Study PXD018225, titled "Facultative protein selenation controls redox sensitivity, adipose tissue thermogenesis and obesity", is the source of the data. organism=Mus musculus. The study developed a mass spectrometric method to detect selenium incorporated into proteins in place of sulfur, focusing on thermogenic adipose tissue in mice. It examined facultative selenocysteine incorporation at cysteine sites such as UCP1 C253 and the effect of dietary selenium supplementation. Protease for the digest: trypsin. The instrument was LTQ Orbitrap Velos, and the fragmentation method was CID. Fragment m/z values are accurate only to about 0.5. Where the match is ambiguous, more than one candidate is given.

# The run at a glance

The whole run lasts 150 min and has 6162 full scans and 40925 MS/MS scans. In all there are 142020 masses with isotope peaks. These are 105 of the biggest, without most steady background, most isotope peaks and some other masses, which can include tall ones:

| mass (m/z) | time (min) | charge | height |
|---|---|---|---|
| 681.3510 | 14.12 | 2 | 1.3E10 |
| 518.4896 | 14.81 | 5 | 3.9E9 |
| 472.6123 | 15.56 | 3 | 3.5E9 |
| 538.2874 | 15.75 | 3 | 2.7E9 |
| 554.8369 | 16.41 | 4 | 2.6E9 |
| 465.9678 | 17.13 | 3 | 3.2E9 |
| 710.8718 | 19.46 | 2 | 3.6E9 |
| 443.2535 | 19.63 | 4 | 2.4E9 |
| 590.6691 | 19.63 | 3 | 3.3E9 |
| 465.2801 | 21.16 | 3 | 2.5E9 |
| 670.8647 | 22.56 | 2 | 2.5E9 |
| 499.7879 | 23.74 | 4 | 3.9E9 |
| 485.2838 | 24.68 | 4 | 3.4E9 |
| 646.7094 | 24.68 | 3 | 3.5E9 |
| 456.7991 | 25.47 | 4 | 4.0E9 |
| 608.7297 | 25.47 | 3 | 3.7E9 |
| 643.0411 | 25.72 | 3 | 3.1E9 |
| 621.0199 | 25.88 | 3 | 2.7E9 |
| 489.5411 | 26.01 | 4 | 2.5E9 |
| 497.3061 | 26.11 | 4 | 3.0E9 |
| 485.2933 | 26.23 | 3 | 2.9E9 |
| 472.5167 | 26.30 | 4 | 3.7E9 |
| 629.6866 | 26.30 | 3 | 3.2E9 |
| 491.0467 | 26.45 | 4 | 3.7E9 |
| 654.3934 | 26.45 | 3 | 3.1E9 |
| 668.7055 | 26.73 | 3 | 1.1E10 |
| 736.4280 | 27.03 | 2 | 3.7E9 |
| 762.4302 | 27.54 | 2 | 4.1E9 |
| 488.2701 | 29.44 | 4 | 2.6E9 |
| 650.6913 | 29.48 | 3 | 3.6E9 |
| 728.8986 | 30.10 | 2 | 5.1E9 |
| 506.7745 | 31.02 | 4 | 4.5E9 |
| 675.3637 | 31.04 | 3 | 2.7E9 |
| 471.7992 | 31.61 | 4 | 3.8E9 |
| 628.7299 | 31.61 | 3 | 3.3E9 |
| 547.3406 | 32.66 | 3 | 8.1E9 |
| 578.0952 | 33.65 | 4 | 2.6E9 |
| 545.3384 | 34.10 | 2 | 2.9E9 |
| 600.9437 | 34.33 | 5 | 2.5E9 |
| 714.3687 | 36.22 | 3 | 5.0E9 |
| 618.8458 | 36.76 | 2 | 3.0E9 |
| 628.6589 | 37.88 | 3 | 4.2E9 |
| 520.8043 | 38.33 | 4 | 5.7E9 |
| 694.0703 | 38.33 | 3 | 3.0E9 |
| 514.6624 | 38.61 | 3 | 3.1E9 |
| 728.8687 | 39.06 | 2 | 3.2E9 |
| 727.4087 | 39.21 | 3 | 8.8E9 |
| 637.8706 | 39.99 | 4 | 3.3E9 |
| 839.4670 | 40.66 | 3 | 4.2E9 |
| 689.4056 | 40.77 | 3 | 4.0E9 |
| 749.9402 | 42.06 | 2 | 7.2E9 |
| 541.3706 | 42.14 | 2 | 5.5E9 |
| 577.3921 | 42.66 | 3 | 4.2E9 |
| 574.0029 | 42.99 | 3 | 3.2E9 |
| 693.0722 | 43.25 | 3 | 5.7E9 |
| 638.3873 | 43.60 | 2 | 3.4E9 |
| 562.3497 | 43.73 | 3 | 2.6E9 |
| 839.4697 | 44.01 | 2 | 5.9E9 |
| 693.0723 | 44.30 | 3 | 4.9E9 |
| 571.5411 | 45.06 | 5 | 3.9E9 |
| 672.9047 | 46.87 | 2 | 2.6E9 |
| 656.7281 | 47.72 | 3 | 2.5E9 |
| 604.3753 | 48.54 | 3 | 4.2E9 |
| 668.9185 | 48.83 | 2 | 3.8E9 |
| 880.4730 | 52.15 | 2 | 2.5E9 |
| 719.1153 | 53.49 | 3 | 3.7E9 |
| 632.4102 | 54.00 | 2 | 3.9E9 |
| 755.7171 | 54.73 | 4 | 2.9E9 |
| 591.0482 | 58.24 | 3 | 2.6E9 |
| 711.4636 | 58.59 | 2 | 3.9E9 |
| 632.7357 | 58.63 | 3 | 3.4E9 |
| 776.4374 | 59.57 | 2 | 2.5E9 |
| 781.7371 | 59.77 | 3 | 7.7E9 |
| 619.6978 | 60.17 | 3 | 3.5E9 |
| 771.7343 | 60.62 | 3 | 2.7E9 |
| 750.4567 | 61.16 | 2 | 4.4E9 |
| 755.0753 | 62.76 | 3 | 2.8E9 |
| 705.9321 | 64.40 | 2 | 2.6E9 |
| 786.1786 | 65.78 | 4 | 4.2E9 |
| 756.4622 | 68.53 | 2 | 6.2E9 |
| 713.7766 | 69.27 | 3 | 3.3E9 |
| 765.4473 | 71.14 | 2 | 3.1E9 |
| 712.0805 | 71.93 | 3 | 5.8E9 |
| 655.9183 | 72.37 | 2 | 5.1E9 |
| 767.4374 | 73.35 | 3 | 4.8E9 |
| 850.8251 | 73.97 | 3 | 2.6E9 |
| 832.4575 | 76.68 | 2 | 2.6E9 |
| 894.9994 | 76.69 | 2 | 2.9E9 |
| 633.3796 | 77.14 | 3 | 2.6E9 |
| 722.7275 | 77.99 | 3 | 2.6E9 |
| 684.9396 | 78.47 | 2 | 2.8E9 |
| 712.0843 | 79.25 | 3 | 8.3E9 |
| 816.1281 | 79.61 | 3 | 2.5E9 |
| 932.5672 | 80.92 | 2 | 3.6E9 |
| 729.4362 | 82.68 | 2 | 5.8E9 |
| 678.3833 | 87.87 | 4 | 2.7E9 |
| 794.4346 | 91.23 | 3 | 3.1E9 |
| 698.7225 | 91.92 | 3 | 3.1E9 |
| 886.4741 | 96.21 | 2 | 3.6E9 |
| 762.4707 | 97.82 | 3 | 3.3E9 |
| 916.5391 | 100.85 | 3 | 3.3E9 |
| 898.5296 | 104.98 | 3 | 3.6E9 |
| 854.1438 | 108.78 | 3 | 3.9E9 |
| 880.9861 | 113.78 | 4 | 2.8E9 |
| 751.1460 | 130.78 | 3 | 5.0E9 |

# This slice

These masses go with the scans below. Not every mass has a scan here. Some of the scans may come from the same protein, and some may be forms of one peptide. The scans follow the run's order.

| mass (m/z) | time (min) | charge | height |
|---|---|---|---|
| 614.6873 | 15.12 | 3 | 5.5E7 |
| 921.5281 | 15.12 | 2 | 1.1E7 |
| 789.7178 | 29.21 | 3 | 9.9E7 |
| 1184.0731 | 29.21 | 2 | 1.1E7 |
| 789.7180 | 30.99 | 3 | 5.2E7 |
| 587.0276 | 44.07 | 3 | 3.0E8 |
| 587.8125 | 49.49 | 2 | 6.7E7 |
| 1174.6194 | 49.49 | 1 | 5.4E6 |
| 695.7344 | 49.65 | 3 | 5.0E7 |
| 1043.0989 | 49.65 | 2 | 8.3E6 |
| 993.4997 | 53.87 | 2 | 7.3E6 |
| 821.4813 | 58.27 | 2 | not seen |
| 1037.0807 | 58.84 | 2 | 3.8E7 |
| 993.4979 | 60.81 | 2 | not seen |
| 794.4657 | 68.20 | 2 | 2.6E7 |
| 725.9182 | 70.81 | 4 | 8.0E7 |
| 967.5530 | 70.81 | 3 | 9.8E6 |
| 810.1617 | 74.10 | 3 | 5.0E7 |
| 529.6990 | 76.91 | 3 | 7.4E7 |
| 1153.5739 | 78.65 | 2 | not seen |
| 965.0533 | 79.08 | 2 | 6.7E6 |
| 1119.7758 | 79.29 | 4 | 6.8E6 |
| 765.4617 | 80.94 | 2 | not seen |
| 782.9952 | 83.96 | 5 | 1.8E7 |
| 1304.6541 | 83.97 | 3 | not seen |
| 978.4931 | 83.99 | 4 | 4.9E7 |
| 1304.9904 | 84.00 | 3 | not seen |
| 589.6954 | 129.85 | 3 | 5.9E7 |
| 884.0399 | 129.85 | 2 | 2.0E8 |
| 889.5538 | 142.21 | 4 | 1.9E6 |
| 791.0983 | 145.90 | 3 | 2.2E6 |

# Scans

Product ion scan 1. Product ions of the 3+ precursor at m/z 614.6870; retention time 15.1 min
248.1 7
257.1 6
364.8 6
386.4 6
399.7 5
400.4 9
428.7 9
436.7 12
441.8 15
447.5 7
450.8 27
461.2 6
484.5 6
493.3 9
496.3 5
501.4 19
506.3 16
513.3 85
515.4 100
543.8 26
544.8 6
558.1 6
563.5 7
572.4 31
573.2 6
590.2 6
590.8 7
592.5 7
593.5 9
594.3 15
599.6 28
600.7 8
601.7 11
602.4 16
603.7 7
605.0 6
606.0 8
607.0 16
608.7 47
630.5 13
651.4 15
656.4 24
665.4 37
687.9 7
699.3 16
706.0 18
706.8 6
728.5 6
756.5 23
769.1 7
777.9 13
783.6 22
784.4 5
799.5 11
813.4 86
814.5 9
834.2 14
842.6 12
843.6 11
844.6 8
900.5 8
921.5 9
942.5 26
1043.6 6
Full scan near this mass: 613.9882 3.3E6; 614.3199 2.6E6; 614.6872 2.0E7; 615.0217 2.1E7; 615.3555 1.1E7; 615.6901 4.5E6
Candidate: [TMT6plex]-RAIASATEGGSVPQIR
Chance of being right: 99%
Source protein: Apoptosis-inducing factor 1, mitochondrial (Aifm1, Q9Z0X1)
Annotated peaks:
y4++	257.1
b5++	364.8
b1	386.4
b6++	400.4
b7++	450.8
y4-NH3	496.3
b8-H2O++	506.3
y4	513.3
b8++	515.4
b9++	543.8
y11++	558.1
b10++	572.4
y12++	601.7
b11-H2O++	607.0
p-H2O+++	608.7
b12-H2O++	656.4
b12++	665.4
y6	699.3
b5	728.5
y7	756.5
b14++	777.9
b6	799.5
y8	813.4
y8 13C	814.5
b7	900.5
y9	942.5
y10	1043.6

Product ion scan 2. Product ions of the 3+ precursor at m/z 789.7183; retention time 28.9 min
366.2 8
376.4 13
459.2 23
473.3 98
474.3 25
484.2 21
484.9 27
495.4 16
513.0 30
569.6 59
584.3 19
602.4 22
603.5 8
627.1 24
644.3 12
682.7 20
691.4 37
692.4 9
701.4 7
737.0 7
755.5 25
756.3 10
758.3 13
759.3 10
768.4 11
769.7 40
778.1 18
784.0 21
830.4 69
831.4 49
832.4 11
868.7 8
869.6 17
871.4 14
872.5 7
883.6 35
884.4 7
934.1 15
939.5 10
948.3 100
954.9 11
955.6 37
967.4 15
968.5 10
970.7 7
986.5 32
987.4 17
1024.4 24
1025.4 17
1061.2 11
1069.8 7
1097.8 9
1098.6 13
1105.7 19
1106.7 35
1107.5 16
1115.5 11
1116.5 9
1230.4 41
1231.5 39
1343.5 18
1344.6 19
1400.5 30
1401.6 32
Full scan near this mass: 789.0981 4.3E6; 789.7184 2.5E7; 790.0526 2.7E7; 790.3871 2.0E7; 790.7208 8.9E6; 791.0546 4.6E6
Candidate: [TMT6plex]-NN[Deamidated]GQNLDEDLGHC[Nethylmaleimide]EPK[TMT6plex]
Chance of being right: 85%
Alternatives: [TMT6plex]-N[Deamidated]NGQNLDEDLGHC[Nethylmaleimide]EPK[TMT6plex] - 15%
Localization is not certain.
Source protein: GrpE protein homolog 1, mitochondrial (Grpel1, Q99LP6)
Annotated peaks for the first candidate:
y1	376.4
b2	459.2
y2	473.3
y2 13C	474.3
y5++	484.2
y6++	513.0
y7++ or y12-H2O+++	569.6
y3-H2O	584.3
y3	602.4
y3 13C	603.5
y8++	627.1
b4	644.3
y9++	691.4
b5	758.3
b12++	769.7
p-H2O+++	784.0
y4	830.4
b6	871.4
b6 13C	872.5
b13++	883.6
b14++	948.3
y14++	954.9
y5	967.4
b7	986.5
b7 13C	987.4
y6	1024.4
y6 13C	1025.4
b8	1115.5
b8 13C	1116.5
b9	1230.4
b9 13C	1231.5
b10	1343.5
b10 13C	1344.6
b11	1400.5
b11 13C	1401.6

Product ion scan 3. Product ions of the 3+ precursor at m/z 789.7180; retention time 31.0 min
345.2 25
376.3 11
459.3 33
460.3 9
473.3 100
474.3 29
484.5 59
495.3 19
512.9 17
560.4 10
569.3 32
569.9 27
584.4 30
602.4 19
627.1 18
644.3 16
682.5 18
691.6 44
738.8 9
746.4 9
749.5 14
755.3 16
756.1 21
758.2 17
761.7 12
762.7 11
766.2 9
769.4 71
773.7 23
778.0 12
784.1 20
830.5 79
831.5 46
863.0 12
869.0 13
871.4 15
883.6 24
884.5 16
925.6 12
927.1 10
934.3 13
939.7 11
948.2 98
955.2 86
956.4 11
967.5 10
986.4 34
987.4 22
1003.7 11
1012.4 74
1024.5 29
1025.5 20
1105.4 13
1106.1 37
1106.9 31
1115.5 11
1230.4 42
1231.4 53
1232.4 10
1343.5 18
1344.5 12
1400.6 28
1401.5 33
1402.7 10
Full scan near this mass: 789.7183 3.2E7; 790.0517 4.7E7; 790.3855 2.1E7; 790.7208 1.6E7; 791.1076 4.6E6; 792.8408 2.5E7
The same precursor as scan 2, but 2 min later. Recurring here: scan 2's y4, y5, y5++, y6, y6++, y8++, y9++ and y14++.
Candidate: [TMT6plex]-NN[Deamidated]GQNLDEDLGHC[Nethylmaleimide]EPK[TMT6plex]
Chance of being right: 75%
Alternatives: [TMT6plex]-N[Deamidated]NGQNLDEDLGHC[Nethylmaleimide]EPK[TMT6plex] - 15%
Localization is not certain.
Source protein: GrpE protein homolog 1, mitochondrial (Grpel1, Q99LP6)
Annotated peaks for the first candidate:
y1	376.3
b2	459.3
b2 13C	460.3
y2	473.3
y2 13C	474.3
y5++	484.5
y6++	512.9
y3	602.4
y8++	627.1
b4	644.3
y9++	691.6
b5	758.2
b12++	769.4
y4	830.5
y4 13C	831.5
b6	871.4
b13++	883.6
b14++	948.2
y14++	955.2
y5	967.5
b7	986.4
b7 13C	987.4
y15++	1012.4
y6	1024.5
y6 13C	1025.5
b8	1115.5
b9	1230.4
b10	1343.5
b10 13C	1344.5
b11	1400.6

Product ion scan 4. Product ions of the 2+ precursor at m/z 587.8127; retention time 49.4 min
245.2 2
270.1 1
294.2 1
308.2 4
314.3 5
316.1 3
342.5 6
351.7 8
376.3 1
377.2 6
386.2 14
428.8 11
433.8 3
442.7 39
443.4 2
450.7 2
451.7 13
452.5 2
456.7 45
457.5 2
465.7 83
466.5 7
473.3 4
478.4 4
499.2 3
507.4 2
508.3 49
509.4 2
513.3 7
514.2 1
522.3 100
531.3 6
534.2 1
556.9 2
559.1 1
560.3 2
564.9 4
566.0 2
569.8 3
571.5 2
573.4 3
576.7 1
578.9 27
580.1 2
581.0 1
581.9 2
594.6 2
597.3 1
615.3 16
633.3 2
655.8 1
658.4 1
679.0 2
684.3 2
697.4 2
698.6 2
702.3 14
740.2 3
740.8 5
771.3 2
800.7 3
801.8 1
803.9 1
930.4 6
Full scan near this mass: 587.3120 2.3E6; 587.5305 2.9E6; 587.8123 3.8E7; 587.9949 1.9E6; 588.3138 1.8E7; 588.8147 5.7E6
Candidate: [TMT6plex]-FTHSC[Nethylmaleimide]LL
Chance of being right: 99%
Source protein: Asparaginyl-tRNA synthetase (Nars2, Q8BGV0)
Annotated peaks:
y2	245.2
b1	377.2
b5++	465.7
y3	473.3
b2	478.4
b6++	522.3
y4	560.3
p-H2O++	578.9
b3	615.3
b4-H2O	684.3
b4	702.3
b5	930.4

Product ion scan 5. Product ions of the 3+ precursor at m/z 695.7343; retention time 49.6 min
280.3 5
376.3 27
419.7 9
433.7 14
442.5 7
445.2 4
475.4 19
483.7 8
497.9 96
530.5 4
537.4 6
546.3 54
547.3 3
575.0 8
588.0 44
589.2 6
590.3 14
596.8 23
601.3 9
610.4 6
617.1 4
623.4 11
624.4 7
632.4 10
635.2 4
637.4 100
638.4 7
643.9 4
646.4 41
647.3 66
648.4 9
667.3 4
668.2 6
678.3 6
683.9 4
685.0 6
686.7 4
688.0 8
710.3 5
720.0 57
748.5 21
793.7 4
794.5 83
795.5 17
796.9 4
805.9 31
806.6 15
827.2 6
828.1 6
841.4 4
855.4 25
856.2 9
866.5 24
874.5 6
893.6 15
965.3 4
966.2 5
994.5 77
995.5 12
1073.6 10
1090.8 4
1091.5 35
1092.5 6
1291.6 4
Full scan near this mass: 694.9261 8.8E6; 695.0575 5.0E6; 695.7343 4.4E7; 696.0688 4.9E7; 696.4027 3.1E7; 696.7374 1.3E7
Candidate: [TMT6plex]-RGYFIQPTVFGDVK[TMT6plex]
Chance of being right: 90%
Source protein: Aldehyde dehydrogenase, mitochondrial (Aldh2, P47738)
Annotated peaks:
y1	376.3
b5++	433.7
y2	475.4
y7++ or b6++	497.9
y8++ or b7++	546.3
b8-H2O++	588.0
y3	590.3
b8++	596.8
y9-H2O++	601.3
y9++	610.4
b9-H2O++	637.4
b9++	646.4
y4	647.3
y4 13C	648.4
y10++	667.3
b10++	720.0
b11++	748.5
y5	794.5
y5 13C	795.5
b12-H2O++	796.9
b12++	805.9
y13-H2O++	841.4
b13++	855.4
b5	866.5
y6	893.6
y7 or b6	994.5
b7-H2O or y8-H2O	1073.6
y8 or b7	1091.5
b9	1291.6

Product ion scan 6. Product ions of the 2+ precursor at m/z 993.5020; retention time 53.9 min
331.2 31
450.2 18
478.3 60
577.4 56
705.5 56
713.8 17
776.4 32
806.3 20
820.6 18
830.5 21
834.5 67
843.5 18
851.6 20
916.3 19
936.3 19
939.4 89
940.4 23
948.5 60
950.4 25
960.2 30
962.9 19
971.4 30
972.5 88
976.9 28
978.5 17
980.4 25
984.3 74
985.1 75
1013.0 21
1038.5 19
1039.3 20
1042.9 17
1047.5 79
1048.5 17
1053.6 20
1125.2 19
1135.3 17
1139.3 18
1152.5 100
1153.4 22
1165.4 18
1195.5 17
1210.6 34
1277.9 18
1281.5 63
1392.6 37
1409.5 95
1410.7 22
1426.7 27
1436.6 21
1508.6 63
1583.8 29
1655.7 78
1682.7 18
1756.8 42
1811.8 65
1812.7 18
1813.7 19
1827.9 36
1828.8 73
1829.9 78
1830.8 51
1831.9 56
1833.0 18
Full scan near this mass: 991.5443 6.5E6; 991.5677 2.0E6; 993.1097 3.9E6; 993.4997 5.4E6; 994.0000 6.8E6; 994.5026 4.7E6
Candidate: [TMT6plex]-TFVQENVYD[Dehydrated]EFVER
Chance of being right: 60%
Alternatives: [TMT6plex]-TFVQENVYDE[Dehydrated]FVER - 25%
Localization is not certain.
Source protein: Aldehyde dehydrogenase, mitochondrial (Aldh2, P47738)
Annotated peaks for the first candidate:
b1	331.2
a2	450.2
b2	478.3
b3	577.4
b4 or y11++	705.5
y6	776.4
b5	834.5
y7	939.4
y7 13C	940.4
b6	948.5
p-H2O++	984.3
y8	1038.5
b7	1047.5
b7 13C	1048.5
y9	1152.5
y9 13C	1153.4
b8	1210.6
y10	1281.5
y11-NH3	1392.6
y11	1409.5
y11 13C	1410.7
b10	1436.6
y12	1508.6
b11	1583.8
y13	1655.7
b12	1682.7
b13	1811.8
b13 13C	1812.7

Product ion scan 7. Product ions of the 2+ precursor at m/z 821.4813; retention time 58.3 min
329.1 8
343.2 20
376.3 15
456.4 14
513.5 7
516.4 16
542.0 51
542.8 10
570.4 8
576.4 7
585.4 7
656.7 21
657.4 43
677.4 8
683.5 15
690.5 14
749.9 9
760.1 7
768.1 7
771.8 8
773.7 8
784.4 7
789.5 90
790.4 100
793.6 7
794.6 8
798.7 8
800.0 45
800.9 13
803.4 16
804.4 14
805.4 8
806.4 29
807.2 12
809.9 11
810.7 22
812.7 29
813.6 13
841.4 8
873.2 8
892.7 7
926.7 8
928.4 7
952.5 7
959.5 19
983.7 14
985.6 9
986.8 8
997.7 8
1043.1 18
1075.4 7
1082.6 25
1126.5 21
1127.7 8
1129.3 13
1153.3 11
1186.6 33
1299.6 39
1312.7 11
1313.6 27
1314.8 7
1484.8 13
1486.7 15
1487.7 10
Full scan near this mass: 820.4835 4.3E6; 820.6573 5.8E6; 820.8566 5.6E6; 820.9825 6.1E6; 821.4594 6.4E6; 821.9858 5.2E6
Candidate: [TMT6plex]-LLGGITAAAELNNR
Chance of being right: 99%
Source protein: Protein diaphanous homolog 2 (Diaph2, O70566)
Annotated peaks:
b1	343.2
b2	456.4
b3	513.5
y4	516.4
b4	570.4
b5	683.5
b6	784.4
p-H2O++	812.7
y8-NH3	841.4
b8	926.7
y9	959.5
b9	997.7
b10	1126.5
b10 13C	1127.7
y12	1186.6
y13	1299.6

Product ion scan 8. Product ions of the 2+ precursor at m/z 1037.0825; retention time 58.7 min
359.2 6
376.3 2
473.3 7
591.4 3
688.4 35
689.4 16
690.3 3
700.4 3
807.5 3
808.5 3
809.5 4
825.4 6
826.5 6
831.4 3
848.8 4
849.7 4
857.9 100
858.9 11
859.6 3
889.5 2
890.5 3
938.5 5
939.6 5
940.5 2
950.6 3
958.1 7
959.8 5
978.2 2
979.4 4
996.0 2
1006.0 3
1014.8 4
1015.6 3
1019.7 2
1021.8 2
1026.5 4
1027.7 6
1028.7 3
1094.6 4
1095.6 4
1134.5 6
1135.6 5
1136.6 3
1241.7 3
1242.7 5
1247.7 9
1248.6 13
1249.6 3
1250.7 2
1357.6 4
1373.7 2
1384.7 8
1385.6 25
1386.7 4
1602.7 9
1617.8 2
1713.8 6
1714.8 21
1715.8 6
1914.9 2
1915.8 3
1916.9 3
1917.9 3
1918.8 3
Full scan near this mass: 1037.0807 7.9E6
Candidate: [TMT6plex]-EPPFMFGVLHPNTK[TMT6plex] as its M+1 isotope
Chance of being right: 95%
Alternatives: [TMT6plex]-EPPFMFGVLHPN[Deamidated]TK[TMT6plex] - 5%
Deamidation and a 13C precursor both add about 1 Da.
Source protein: Adipocyte plasma membrane-associated protein (Apmap, Q9D7N9)
Annotated peaks for the first candidate:
y1	376.3
y3	591.4
y4	688.4
y4 13C	689.4
b4	700.4
y5-H2O	807.5
y5	825.4
b5	831.4
y13++	857.9
y6	938.5
y7-H2O	1019.7
p-H2O++	1027.7
y8	1094.6
b8	1134.5
b8 13C	1135.6
y9	1241.7
b9	1247.7
b10	1384.7

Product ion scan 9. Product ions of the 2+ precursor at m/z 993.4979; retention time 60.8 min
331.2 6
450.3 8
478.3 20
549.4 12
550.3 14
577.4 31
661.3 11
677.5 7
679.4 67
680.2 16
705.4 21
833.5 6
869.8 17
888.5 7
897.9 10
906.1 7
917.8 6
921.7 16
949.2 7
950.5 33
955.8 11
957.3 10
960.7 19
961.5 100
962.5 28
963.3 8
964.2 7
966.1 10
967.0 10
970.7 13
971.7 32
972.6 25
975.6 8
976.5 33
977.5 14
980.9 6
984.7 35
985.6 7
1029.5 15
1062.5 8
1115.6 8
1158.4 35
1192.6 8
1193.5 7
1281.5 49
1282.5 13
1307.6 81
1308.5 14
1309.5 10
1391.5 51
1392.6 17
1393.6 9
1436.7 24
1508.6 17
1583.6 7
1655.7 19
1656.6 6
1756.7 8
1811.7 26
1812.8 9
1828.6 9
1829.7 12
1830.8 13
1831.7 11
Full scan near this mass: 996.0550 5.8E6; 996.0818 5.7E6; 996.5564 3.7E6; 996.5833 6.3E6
Candidate: [TMT6plex]-TFVQE[Dehydrated]NVYDEFVER
Chance of being right: 85%
Alternatives: none of these - 15%
Source protein: Aldehyde dehydrogenase, mitochondrial (Aldh2, P47738)
Annotated peaks:
b1	331.2
a2	450.3
b2	478.3
a3	549.4
y4	550.3
b3	577.4
y5-H2O	661.3
a4	677.5
y5	679.4
y5 13C	680.2
b4	705.4
y7	957.3
p-H2O++	984.7
b7	1029.5
b8	1192.6
b8 13C	1193.5
y10	1281.5
y10 13C	1282.5
b9	1307.6
b9 13C	1308.5
b10	1436.7
y12	1508.6
b11	1583.6
y13	1655.7
y13 13C	1656.6
b13	1811.7
b13 13C	1812.8

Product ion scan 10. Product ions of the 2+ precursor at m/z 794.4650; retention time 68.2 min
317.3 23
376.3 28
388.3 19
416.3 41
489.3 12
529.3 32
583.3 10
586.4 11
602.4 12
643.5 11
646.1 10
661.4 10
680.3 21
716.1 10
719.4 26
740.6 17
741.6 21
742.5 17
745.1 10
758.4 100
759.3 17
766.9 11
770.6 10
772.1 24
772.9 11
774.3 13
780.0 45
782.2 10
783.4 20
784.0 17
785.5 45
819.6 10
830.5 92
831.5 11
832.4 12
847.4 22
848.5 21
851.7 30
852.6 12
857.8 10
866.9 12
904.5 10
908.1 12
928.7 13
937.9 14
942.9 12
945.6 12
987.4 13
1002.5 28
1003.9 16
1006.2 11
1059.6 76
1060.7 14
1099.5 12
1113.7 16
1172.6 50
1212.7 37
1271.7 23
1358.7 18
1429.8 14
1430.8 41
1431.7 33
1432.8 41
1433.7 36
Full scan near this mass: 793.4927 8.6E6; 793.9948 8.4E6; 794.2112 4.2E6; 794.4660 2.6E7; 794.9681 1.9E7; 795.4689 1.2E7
Candidate: [TMT6plex]-SVLGGDC[Nethylmaleimide]LLK[TMT6plex]
Chance of being right: 99%
Source protein: Tyrosine-protein kinase CSK (Csk, P41241)
Annotated peaks:
b1	317.3
y1	376.3
a2	388.3
b2	416.3
y2	489.3
b3	529.3
b4	586.4
y3	602.4
b5	643.5
b6	758.4
b6 13C	759.3
p-H2O++	785.5
y4	830.5
y4 13C	831.5
y5	945.6
y6	1002.5
y7	1059.6
y7 13C	1060.7
b8	1099.5
y8	1172.6
b9	1212.7
y9	1271.7

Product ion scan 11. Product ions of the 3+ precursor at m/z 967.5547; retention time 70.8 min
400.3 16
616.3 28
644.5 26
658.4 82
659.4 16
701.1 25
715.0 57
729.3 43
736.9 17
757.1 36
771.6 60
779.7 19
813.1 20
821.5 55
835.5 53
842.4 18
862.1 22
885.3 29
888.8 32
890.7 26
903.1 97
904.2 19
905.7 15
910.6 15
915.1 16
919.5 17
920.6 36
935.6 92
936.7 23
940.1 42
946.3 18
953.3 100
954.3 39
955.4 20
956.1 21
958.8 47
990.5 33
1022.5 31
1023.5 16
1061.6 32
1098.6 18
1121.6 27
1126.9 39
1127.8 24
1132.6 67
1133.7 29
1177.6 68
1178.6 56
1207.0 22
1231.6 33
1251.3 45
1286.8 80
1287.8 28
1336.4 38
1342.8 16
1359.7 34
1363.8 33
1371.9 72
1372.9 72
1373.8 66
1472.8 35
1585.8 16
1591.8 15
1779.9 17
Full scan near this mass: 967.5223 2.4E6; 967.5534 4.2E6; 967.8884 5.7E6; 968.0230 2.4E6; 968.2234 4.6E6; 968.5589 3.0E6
Candidate: [TMT6plex]-VAFTGSTEVGHLIQVAAGSSNLK[TMT6plex]R
Chance of being right: 99%
Source protein: Aldehyde dehydrogenase, mitochondrial (Aldh2, P47738)
Annotated peaks:
b2	400.3
y10++	616.3
b11++	658.4
b12++	715.0
y12++	736.9
b13++	771.6
b14++	835.5
y14++	862.1
b15++	885.3
y15++	890.7
b16++	920.6
y16++	940.1
b17++	956.1
y7	990.5
b8	1022.5
b8 13C	1023.5
y8	1061.6
y19++	1098.6
b9	1121.6
y20++	1126.9
y9	1132.6
y9 13C	1133.7
y21++	1177.6
y10	1231.6
y22++	1251.3
y23++	1286.8
y11-NH3	1342.8
y11	1359.7
b23++	1363.8
y12	1472.8
y13	1585.8
y15	1779.9

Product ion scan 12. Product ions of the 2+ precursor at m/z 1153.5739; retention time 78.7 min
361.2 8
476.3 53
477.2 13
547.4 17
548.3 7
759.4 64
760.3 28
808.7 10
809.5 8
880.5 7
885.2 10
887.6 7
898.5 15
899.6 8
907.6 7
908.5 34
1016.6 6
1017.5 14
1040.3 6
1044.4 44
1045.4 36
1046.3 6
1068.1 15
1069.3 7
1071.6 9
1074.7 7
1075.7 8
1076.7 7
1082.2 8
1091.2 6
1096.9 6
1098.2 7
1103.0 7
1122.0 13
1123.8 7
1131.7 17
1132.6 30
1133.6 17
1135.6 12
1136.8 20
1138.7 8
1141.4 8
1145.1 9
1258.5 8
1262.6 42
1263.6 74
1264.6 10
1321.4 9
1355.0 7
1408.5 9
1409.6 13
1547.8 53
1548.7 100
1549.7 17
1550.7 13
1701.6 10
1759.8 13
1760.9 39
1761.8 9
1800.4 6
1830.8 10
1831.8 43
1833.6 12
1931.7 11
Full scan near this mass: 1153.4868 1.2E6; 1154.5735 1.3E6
Candidate: [TMT6plex]-MDAPDGC[Nethylmaleimide]PPAVYEVMK[TMT6plex]
Chance of being right: 99%
Source protein: Tyrosine-protein kinase CSK (Csk, P41241)
Annotated peaks:
b1	361.2
b2	476.3
b2 13C	477.2
b3	547.4
b3 13C	548.3
b5	759.4
b5 13C	760.3
y5	898.5
y5 13C	899.6
a7	1016.6
b7	1044.4
b7 13C	1045.4
b8	1141.4
y9	1262.6
y11	1547.8
y13	1759.8
y14	1830.8

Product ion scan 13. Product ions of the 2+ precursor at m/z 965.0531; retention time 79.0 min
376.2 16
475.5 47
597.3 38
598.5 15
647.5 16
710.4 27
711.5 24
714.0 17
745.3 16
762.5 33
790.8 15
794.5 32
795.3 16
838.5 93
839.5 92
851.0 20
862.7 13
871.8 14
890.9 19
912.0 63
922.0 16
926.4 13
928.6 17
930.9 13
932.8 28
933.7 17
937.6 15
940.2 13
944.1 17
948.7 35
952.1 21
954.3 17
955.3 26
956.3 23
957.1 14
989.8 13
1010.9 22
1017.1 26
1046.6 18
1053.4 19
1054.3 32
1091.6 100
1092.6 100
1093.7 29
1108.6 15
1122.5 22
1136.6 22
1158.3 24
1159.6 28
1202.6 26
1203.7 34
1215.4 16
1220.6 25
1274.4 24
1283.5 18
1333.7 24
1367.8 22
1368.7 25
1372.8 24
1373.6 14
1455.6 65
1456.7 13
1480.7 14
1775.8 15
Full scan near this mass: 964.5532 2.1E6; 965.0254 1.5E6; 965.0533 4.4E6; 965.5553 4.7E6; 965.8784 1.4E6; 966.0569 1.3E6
Compared with scan 5, this peptide measures about 156.09 Da lighter. Shared peaks include that scan's y1, y2, y4 and y5. Moved by the same mass: scan 5's b5 to 710.4 (b4 here).
Candidate: [TMT6plex]-GYFIQPTVFGDVK[TMT6plex]
Chance of being right: 99%
Source protein: Aldehyde dehydrogenase, mitochondrial (Aldh2, P47738)
Annotated peaks:
y1	376.2
y2	475.5
b3	597.3
b3 13C	598.5
y4	647.5
b4	710.4
y5	794.5
b5	838.5
y8	1091.6

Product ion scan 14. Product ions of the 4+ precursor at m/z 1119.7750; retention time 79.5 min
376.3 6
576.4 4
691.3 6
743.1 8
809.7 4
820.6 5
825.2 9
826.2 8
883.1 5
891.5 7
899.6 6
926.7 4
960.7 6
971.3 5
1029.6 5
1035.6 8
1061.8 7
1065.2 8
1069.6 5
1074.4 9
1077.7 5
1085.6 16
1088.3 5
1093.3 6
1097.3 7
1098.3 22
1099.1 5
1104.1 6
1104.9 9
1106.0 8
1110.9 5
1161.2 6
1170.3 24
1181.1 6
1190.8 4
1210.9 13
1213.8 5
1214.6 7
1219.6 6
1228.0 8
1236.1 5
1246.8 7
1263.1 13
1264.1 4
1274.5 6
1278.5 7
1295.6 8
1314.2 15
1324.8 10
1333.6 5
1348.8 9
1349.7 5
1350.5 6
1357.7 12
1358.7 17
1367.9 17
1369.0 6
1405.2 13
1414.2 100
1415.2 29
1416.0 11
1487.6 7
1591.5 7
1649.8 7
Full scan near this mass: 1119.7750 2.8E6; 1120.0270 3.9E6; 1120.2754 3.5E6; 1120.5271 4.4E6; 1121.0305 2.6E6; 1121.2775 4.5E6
Candidate: [TMT6plex]-LEDQM[Oxidation]QEDREEGSFTEGLSEASLPSGLMEGSAEDAEK[TMT6plex]
Chance of being right: 90%
Source protein: Caveolae-associated protein 2 (Cavin2, Q63918)
Annotated peaks:
y1	376.3
y3	576.4
y4	691.3
y5	820.6
b11++ or y14++	825.2
y6	891.5
y8	1035.6
b16++	1085.6
b18++	1170.3
y10	1295.6
b21++	1314.2
b22-H2O++	1348.8
b22++	1357.7
b23-H2O++	1405.2
b23++	1414.2
b27++	1591.5
y14	1649.8

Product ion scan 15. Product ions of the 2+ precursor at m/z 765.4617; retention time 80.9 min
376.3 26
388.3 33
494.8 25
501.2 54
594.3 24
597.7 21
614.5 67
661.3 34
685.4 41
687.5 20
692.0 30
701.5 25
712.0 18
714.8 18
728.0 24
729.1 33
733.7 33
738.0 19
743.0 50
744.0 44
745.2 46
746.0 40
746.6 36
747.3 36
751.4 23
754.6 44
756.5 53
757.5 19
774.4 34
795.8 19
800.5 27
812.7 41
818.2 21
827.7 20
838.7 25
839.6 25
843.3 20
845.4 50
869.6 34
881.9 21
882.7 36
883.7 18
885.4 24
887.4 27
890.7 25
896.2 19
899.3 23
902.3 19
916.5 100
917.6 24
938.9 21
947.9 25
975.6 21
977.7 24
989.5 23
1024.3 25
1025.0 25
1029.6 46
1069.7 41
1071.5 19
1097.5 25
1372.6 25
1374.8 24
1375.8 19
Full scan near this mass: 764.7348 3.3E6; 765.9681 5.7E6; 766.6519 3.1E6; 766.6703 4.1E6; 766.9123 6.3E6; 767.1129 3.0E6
Candidate: [TMT6plex]-SALIAALC[Nethylmaleimide]GK[TMT6plex]
Chance of being right: 99%
Source protein: Immunity-related GTPase family Q protein (Irgq, Q8VIM9)
Annotated peaks:
y1	376.3
b2	388.3
b3	501.2
b4	614.5
y3	661.3
b5	685.4
y4	774.4
y5	845.4
b7	869.6
y6	916.5
y6 13C	917.6
y7	1029.6
b8	1097.5

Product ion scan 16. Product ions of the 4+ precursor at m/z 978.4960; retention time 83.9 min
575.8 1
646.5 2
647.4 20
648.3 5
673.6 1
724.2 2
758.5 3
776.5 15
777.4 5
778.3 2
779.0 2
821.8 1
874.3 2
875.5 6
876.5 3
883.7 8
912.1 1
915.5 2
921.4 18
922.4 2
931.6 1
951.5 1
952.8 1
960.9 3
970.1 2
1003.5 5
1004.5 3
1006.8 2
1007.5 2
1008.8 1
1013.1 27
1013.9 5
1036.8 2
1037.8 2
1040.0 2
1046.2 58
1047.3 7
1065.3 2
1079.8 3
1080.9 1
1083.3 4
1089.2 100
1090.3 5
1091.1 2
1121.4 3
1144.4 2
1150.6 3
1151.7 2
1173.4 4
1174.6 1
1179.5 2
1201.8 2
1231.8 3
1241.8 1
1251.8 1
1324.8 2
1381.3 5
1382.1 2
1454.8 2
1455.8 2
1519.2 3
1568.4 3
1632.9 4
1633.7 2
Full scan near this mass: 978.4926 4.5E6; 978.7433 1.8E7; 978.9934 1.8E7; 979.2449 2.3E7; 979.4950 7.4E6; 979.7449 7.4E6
Candidate: [TMT6plex]-DNGFVHIHTPVLTSNDC[Nethylmaleimide]EGAGELFQVEPSSK[TMT6plex]
Chance of being right: 99%
Source protein: Asparaginyl-tRNA synthetase (Nars2, Q8BGV0)
Annotated peaks:
y4	647.4
y4 13C	648.3
y5-H2O	758.5
y5	776.5
y5 13C	777.4
y6	875.5
y6 13C	876.5
b23+++	921.4
y7	1003.5
y7 13C	1004.5
b25+++	1013.1
b26+++	1046.2
b27+++	1089.2
y8	1150.6
y8 13C	1151.7
b20++	1231.8
b23++	1381.3
b24++	1454.8
b25++	1519.2
b26++	1568.4

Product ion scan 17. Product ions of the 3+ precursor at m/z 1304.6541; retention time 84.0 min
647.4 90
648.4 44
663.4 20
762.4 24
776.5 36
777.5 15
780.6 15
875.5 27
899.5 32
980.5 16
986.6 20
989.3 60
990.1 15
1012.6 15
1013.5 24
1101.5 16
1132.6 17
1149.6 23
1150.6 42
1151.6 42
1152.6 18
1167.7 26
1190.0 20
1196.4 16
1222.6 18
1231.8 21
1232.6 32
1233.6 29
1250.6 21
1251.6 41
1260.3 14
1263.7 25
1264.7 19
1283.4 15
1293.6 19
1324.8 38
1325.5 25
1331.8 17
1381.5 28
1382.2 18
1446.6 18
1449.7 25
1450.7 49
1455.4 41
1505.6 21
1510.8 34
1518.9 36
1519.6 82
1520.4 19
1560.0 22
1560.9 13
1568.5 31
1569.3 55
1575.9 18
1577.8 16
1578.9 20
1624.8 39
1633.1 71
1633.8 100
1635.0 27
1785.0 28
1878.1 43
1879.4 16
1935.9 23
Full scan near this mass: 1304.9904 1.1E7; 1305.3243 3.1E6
Against scan 16, the neutral mass is about 0.99 Da heavier. The peaks in common include scan 16's b25++, b25+++, b26++, y4, y5, y6 and y8.
Candidate: [TMT6plex]-DNGFVHIHTPVLTSN[Deamidated]DC[Nethylmaleimide]EGAGELFQVEPSSK[TMT6plex]
Chance of being right: 55%
Alternatives: [TMT6plex]-DNGFVHIHTPVLTSNDC[Nethylmaleimide]EGAGELFQVEPSSK[TMT6plex] as its M+1 isotope - 15%; [TMT6plex]-DNGFVHIHTPVLTSNDC[Nethylmaleimide]EGAGELFQ[Deamidated]VEPSSK[TMT6plex] - 5%; none of these - 25%
Source protein: Asparaginyl-tRNA synthetase (Nars2, Q8BGV0), if the peptide is right
Annotated peaks for the first candidate:
y4	647.4
y4 13C	648.4
b4	663.4
b5	762.4
y5	776.5
y5 13C	777.5
b12++	780.6
y6	875.5
b6	899.5
b16-H2O++	980.5
y7-NH3	986.6
b16++	989.3
b7	1012.6
b25+++	1013.5
b8-NH3 or y8-H2O	1132.6
b8	1149.6
y8	1150.6
y30+++	1190.0
b19++	1196.4
a9	1222.6
b20++	1232.6
b9	1250.6
b21-H2O++	1251.6
y9	1263.7
y9 13C	1264.7
y21++	1283.4
y22++	1331.8
y11	1449.7
y24++	1450.7
b24++	1455.4
b25++	1519.6
b26++	1568.5
y26++	1575.9
y13	1577.8
b27++	1633.1

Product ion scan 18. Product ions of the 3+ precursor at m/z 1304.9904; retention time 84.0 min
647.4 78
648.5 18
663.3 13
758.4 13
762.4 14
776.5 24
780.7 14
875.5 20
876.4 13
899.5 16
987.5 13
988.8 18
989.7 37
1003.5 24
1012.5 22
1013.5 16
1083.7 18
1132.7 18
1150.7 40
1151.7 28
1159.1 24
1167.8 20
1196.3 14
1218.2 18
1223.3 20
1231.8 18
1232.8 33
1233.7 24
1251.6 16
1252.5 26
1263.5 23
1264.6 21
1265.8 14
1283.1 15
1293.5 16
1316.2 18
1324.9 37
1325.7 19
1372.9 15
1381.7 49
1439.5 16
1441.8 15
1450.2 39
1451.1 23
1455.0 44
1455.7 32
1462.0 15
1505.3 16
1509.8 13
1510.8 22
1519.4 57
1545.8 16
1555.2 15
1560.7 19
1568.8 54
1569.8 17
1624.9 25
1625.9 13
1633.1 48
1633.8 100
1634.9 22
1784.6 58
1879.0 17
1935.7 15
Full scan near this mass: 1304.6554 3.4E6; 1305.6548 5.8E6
Candidate: [TMT6plex]-DNGFVHIHTPVLTSNDC[Nethylmaleimide]EGAGELFQVEPSSK[TMT6plex] as its M+2 isotope
Chance of being right: 60%
Alternatives: [TMT6plex]-DNGFVHIHTPVLTSN[Deamidated]DC[Nethylmaleimide]EGAGELFQVEPSSK[TMT6plex] as its M+1 isotope - 35%
Deamidation and a 13C precursor both add about 1 Da.
Source protein: Asparaginyl-tRNA synthetase (Nars2, Q8BGV0)
Annotated peaks for the first candidate:
y4	647.4
y4 13C	648.5
b4	663.3
y5-H2O	758.4
b5	762.4
y5	776.5
b12++	780.7
y6	875.5
y6 13C	876.4
b6	899.5
y7	1003.5
b7	1012.5
b7 13C	1013.5
y27+++	1083.7
y8	1150.7
y8 13C	1151.7
b18++ or y19-H2O++	1167.8
b19++	1196.3
b20++	1231.8
b9-H2O or y20++	1232.8
y9	1263.5
y9 13C	1264.6
y21++	1283.1
b22++	1324.9
y24++	1450.2
b24++	1455.0
b25-H2O++	1509.8
y27++	1624.9
b27++	1633.1

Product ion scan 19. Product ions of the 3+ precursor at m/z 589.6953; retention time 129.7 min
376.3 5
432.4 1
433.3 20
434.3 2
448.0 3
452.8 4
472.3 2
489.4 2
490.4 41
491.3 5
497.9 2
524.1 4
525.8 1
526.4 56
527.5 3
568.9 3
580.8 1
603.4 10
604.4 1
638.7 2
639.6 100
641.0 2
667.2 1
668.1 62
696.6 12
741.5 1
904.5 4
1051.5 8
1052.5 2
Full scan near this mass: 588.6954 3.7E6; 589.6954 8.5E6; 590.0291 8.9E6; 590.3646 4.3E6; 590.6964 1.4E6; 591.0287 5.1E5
Candidate: [TMT6plex]-IMAPVYFILGGK[TMT6plex]
Chance of being right: 99%
Source protein: Acid ceramidase (Asah1, Q9WV54)
Annotated peaks:
y1	376.3
y2	433.3
y2 13C	434.3
b6++	452.8
y3-H2O	472.3
y3	490.4
y3 13C	491.3
b7++	526.4
y4	603.4
y4 13C	604.4
b9++	639.6
b10++	668.1
b11++	696.6
b6	904.5
b7	1051.5
b7 13C	1052.5

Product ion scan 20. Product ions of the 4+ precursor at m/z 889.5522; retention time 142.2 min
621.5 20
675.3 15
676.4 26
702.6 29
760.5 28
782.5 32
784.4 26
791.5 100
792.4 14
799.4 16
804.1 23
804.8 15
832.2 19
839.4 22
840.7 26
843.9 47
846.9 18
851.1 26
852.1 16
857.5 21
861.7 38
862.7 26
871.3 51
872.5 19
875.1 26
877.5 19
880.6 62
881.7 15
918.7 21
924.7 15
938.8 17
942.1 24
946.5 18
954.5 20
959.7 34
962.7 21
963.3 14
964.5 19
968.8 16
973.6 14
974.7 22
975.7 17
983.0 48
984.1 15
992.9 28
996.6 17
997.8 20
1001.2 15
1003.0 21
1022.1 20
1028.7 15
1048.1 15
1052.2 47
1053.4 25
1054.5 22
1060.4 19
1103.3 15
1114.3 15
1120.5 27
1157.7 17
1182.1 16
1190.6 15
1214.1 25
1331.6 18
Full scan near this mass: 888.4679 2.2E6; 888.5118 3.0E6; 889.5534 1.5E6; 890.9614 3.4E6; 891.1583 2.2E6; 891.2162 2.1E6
Candidate: no reliable match

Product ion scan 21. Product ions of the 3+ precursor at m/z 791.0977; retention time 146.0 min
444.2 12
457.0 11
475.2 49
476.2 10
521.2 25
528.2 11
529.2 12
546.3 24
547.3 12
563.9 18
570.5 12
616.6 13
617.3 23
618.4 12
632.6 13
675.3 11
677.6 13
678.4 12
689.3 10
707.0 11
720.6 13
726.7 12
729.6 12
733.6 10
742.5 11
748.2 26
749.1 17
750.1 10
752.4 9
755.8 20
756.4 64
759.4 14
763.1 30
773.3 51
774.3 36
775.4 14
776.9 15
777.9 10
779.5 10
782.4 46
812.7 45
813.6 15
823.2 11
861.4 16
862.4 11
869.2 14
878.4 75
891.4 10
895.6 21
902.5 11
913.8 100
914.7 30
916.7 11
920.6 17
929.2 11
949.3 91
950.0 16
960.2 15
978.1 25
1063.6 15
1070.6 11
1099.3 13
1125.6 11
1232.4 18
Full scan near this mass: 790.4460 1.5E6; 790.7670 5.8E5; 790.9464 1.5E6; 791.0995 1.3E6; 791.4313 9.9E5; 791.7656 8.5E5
Candidate: [TMT6plex]-ALLLTNTLGC[Nethylmaleimide]GVLMAAGDGAR
Chance of being right: 90%
Source protein: Mpv17-like protein 2 (Mpv17l2, Q8VIK2)
Annotated peaks:
y5	475.2
y5 13C	476.2
y6-NH3	529.2
y6	546.3
y7	617.3
y7 13C	618.4
y8	748.2
b12++	755.8
b13++	812.7
y9	861.4
y9 13C	862.4
b14++	878.4
b15++	913.8
b16++	949.3
b19++	1063.6
b20++	1099.3

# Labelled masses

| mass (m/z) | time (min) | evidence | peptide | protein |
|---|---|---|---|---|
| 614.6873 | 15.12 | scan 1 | [TMT6plex]-RAIASATEGGSVPQIR | Aifm1 |
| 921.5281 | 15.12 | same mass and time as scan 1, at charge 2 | [TMT6plex]-RAIASATEGGSVPQIR | Aifm1 |
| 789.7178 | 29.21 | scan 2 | [TMT6plex]-NN[Deamidated]GQNLDEDLGHC[Nethylmaleimide]EPK[TMT6plex] (site uncertain) | Grpel1 |
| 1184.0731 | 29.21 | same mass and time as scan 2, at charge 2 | [TMT6plex]-NN[Deamidated]GQNLDEDLGHC[Nethylmaleimide]EPK[TMT6plex] (site uncertain) | Grpel1 |
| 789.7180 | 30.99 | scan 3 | [TMT6plex]-NN[Deamidated]GQNLDEDLGHC[Nethylmaleimide]EPK[TMT6plex] (site uncertain) | Grpel1 |
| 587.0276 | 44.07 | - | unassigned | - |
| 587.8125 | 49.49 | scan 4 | [TMT6plex]-FTHSC[Nethylmaleimide]LL | Nars2 |
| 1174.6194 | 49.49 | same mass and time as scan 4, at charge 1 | [TMT6plex]-FTHSC[Nethylmaleimide]LL | Nars2 |
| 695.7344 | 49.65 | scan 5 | [TMT6plex]-RGYFIQPTVFGDVK[TMT6plex] | Aldh2 |
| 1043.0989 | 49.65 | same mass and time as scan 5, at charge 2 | [TMT6plex]-RGYFIQPTVFGDVK[TMT6plex] | Aldh2 |
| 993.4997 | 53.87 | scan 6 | [TMT6plex]-TFVQENVYD[Dehydrated]EFVER (site uncertain) | Aldh2 |
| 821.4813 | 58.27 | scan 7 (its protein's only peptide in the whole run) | [TMT6plex]-LLGGITAAAELNNR | Diaph2 (rests on one peptide) |
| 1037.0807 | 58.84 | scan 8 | [TMT6plex]-EPPFMFGVLHPNTK[TMT6plex] as its M+1 isotope | Apmap |
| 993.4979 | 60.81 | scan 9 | [TMT6plex]-TFVQE[Dehydrated]NVYDEFVER | Aldh2 |
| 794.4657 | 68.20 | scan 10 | [TMT6plex]-SVLGGDC[Nethylmaleimide]LLK[TMT6plex] | Csk |
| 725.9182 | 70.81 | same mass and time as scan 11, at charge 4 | [TMT6plex]-VAFTGSTEVGHLIQVAAGSSNLK[TMT6plex]R | Aldh2 |
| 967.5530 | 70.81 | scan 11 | [TMT6plex]-VAFTGSTEVGHLIQVAAGSSNLK[TMT6plex]R | Aldh2 |
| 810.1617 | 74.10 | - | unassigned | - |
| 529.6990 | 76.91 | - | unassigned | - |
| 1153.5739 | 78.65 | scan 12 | [TMT6plex]-MDAPDGC[Nethylmaleimide]PPAVYEVMK[TMT6plex] | Csk |
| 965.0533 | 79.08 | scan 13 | [TMT6plex]-GYFIQPTVFGDVK[TMT6plex] | Aldh2 |
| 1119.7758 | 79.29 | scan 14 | [TMT6plex]-LEDQM[Oxidation]QEDREEGSFTEGLSEASLPSGLMEGSAEDAEK[TMT6plex] | Cavin2 |
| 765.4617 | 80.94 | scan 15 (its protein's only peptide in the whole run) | [TMT6plex]-SALIAALC[Nethylmaleimide]GK[TMT6plex] | Irgq (rests on one peptide) |
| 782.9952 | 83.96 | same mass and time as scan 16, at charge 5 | [TMT6plex]-DNGFVHIHTPVLTSNDC[Nethylmaleimide]EGAGELFQVEPSSK[TMT6plex] | Nars2 |
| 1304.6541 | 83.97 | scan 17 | [TMT6plex]-DNGFVHIHTPVLTSN[Deamidated]DC[Nethylmaleimide]EGAGELFQVEPSSK[TMT6plex] (uncertain) | Nars2, if the peptide is right |
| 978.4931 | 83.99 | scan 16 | [TMT6plex]-DNGFVHIHTPVLTSNDC[Nethylmaleimide]EGAGELFQVEPSSK[TMT6plex] | Nars2 |
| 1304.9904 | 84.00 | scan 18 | [TMT6plex]-DNGFVHIHTPVLTSNDC[Nethylmaleimide]EGAGELFQVEPSSK[TMT6plex] as its M+2 isotope (uncertain) | Nars2 |
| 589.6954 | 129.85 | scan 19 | [TMT6plex]-IMAPVYFILGGK[TMT6plex] | Asah1 |
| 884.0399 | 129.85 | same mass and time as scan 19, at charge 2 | [TMT6plex]-IMAPVYFILGGK[TMT6plex] | Asah1 |
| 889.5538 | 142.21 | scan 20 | unassigned | - |
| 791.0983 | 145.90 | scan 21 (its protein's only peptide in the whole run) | [TMT6plex]-ALLLTNTLGC[Nethylmaleimide]GVLMAAGDGAR | Mpv17l2 (rests on one peptide) |

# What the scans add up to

- Scans 4, 16 and 18: 2 peptides of Asparaginyl-tRNA synthetase (Nars2, Q8BGV0). These scans cover residues 172-202 and 471-477 of its 477 residues. Scan 17 may belong here too.
- Scans 5, 6, 9, 11 and 13: 4 peptides of Aldehyde dehydrogenase, mitochondrial (Aldh2, P47738). These scans cover residues 260-283, 327-340 and 396-409 of its 519 residues.
- Scans 10 and 12: 2 peptides of Tyrosine-protein kinase CSK (Csk, P41241). These scans cover residues 284-293 and 405-420 of its 450 residues.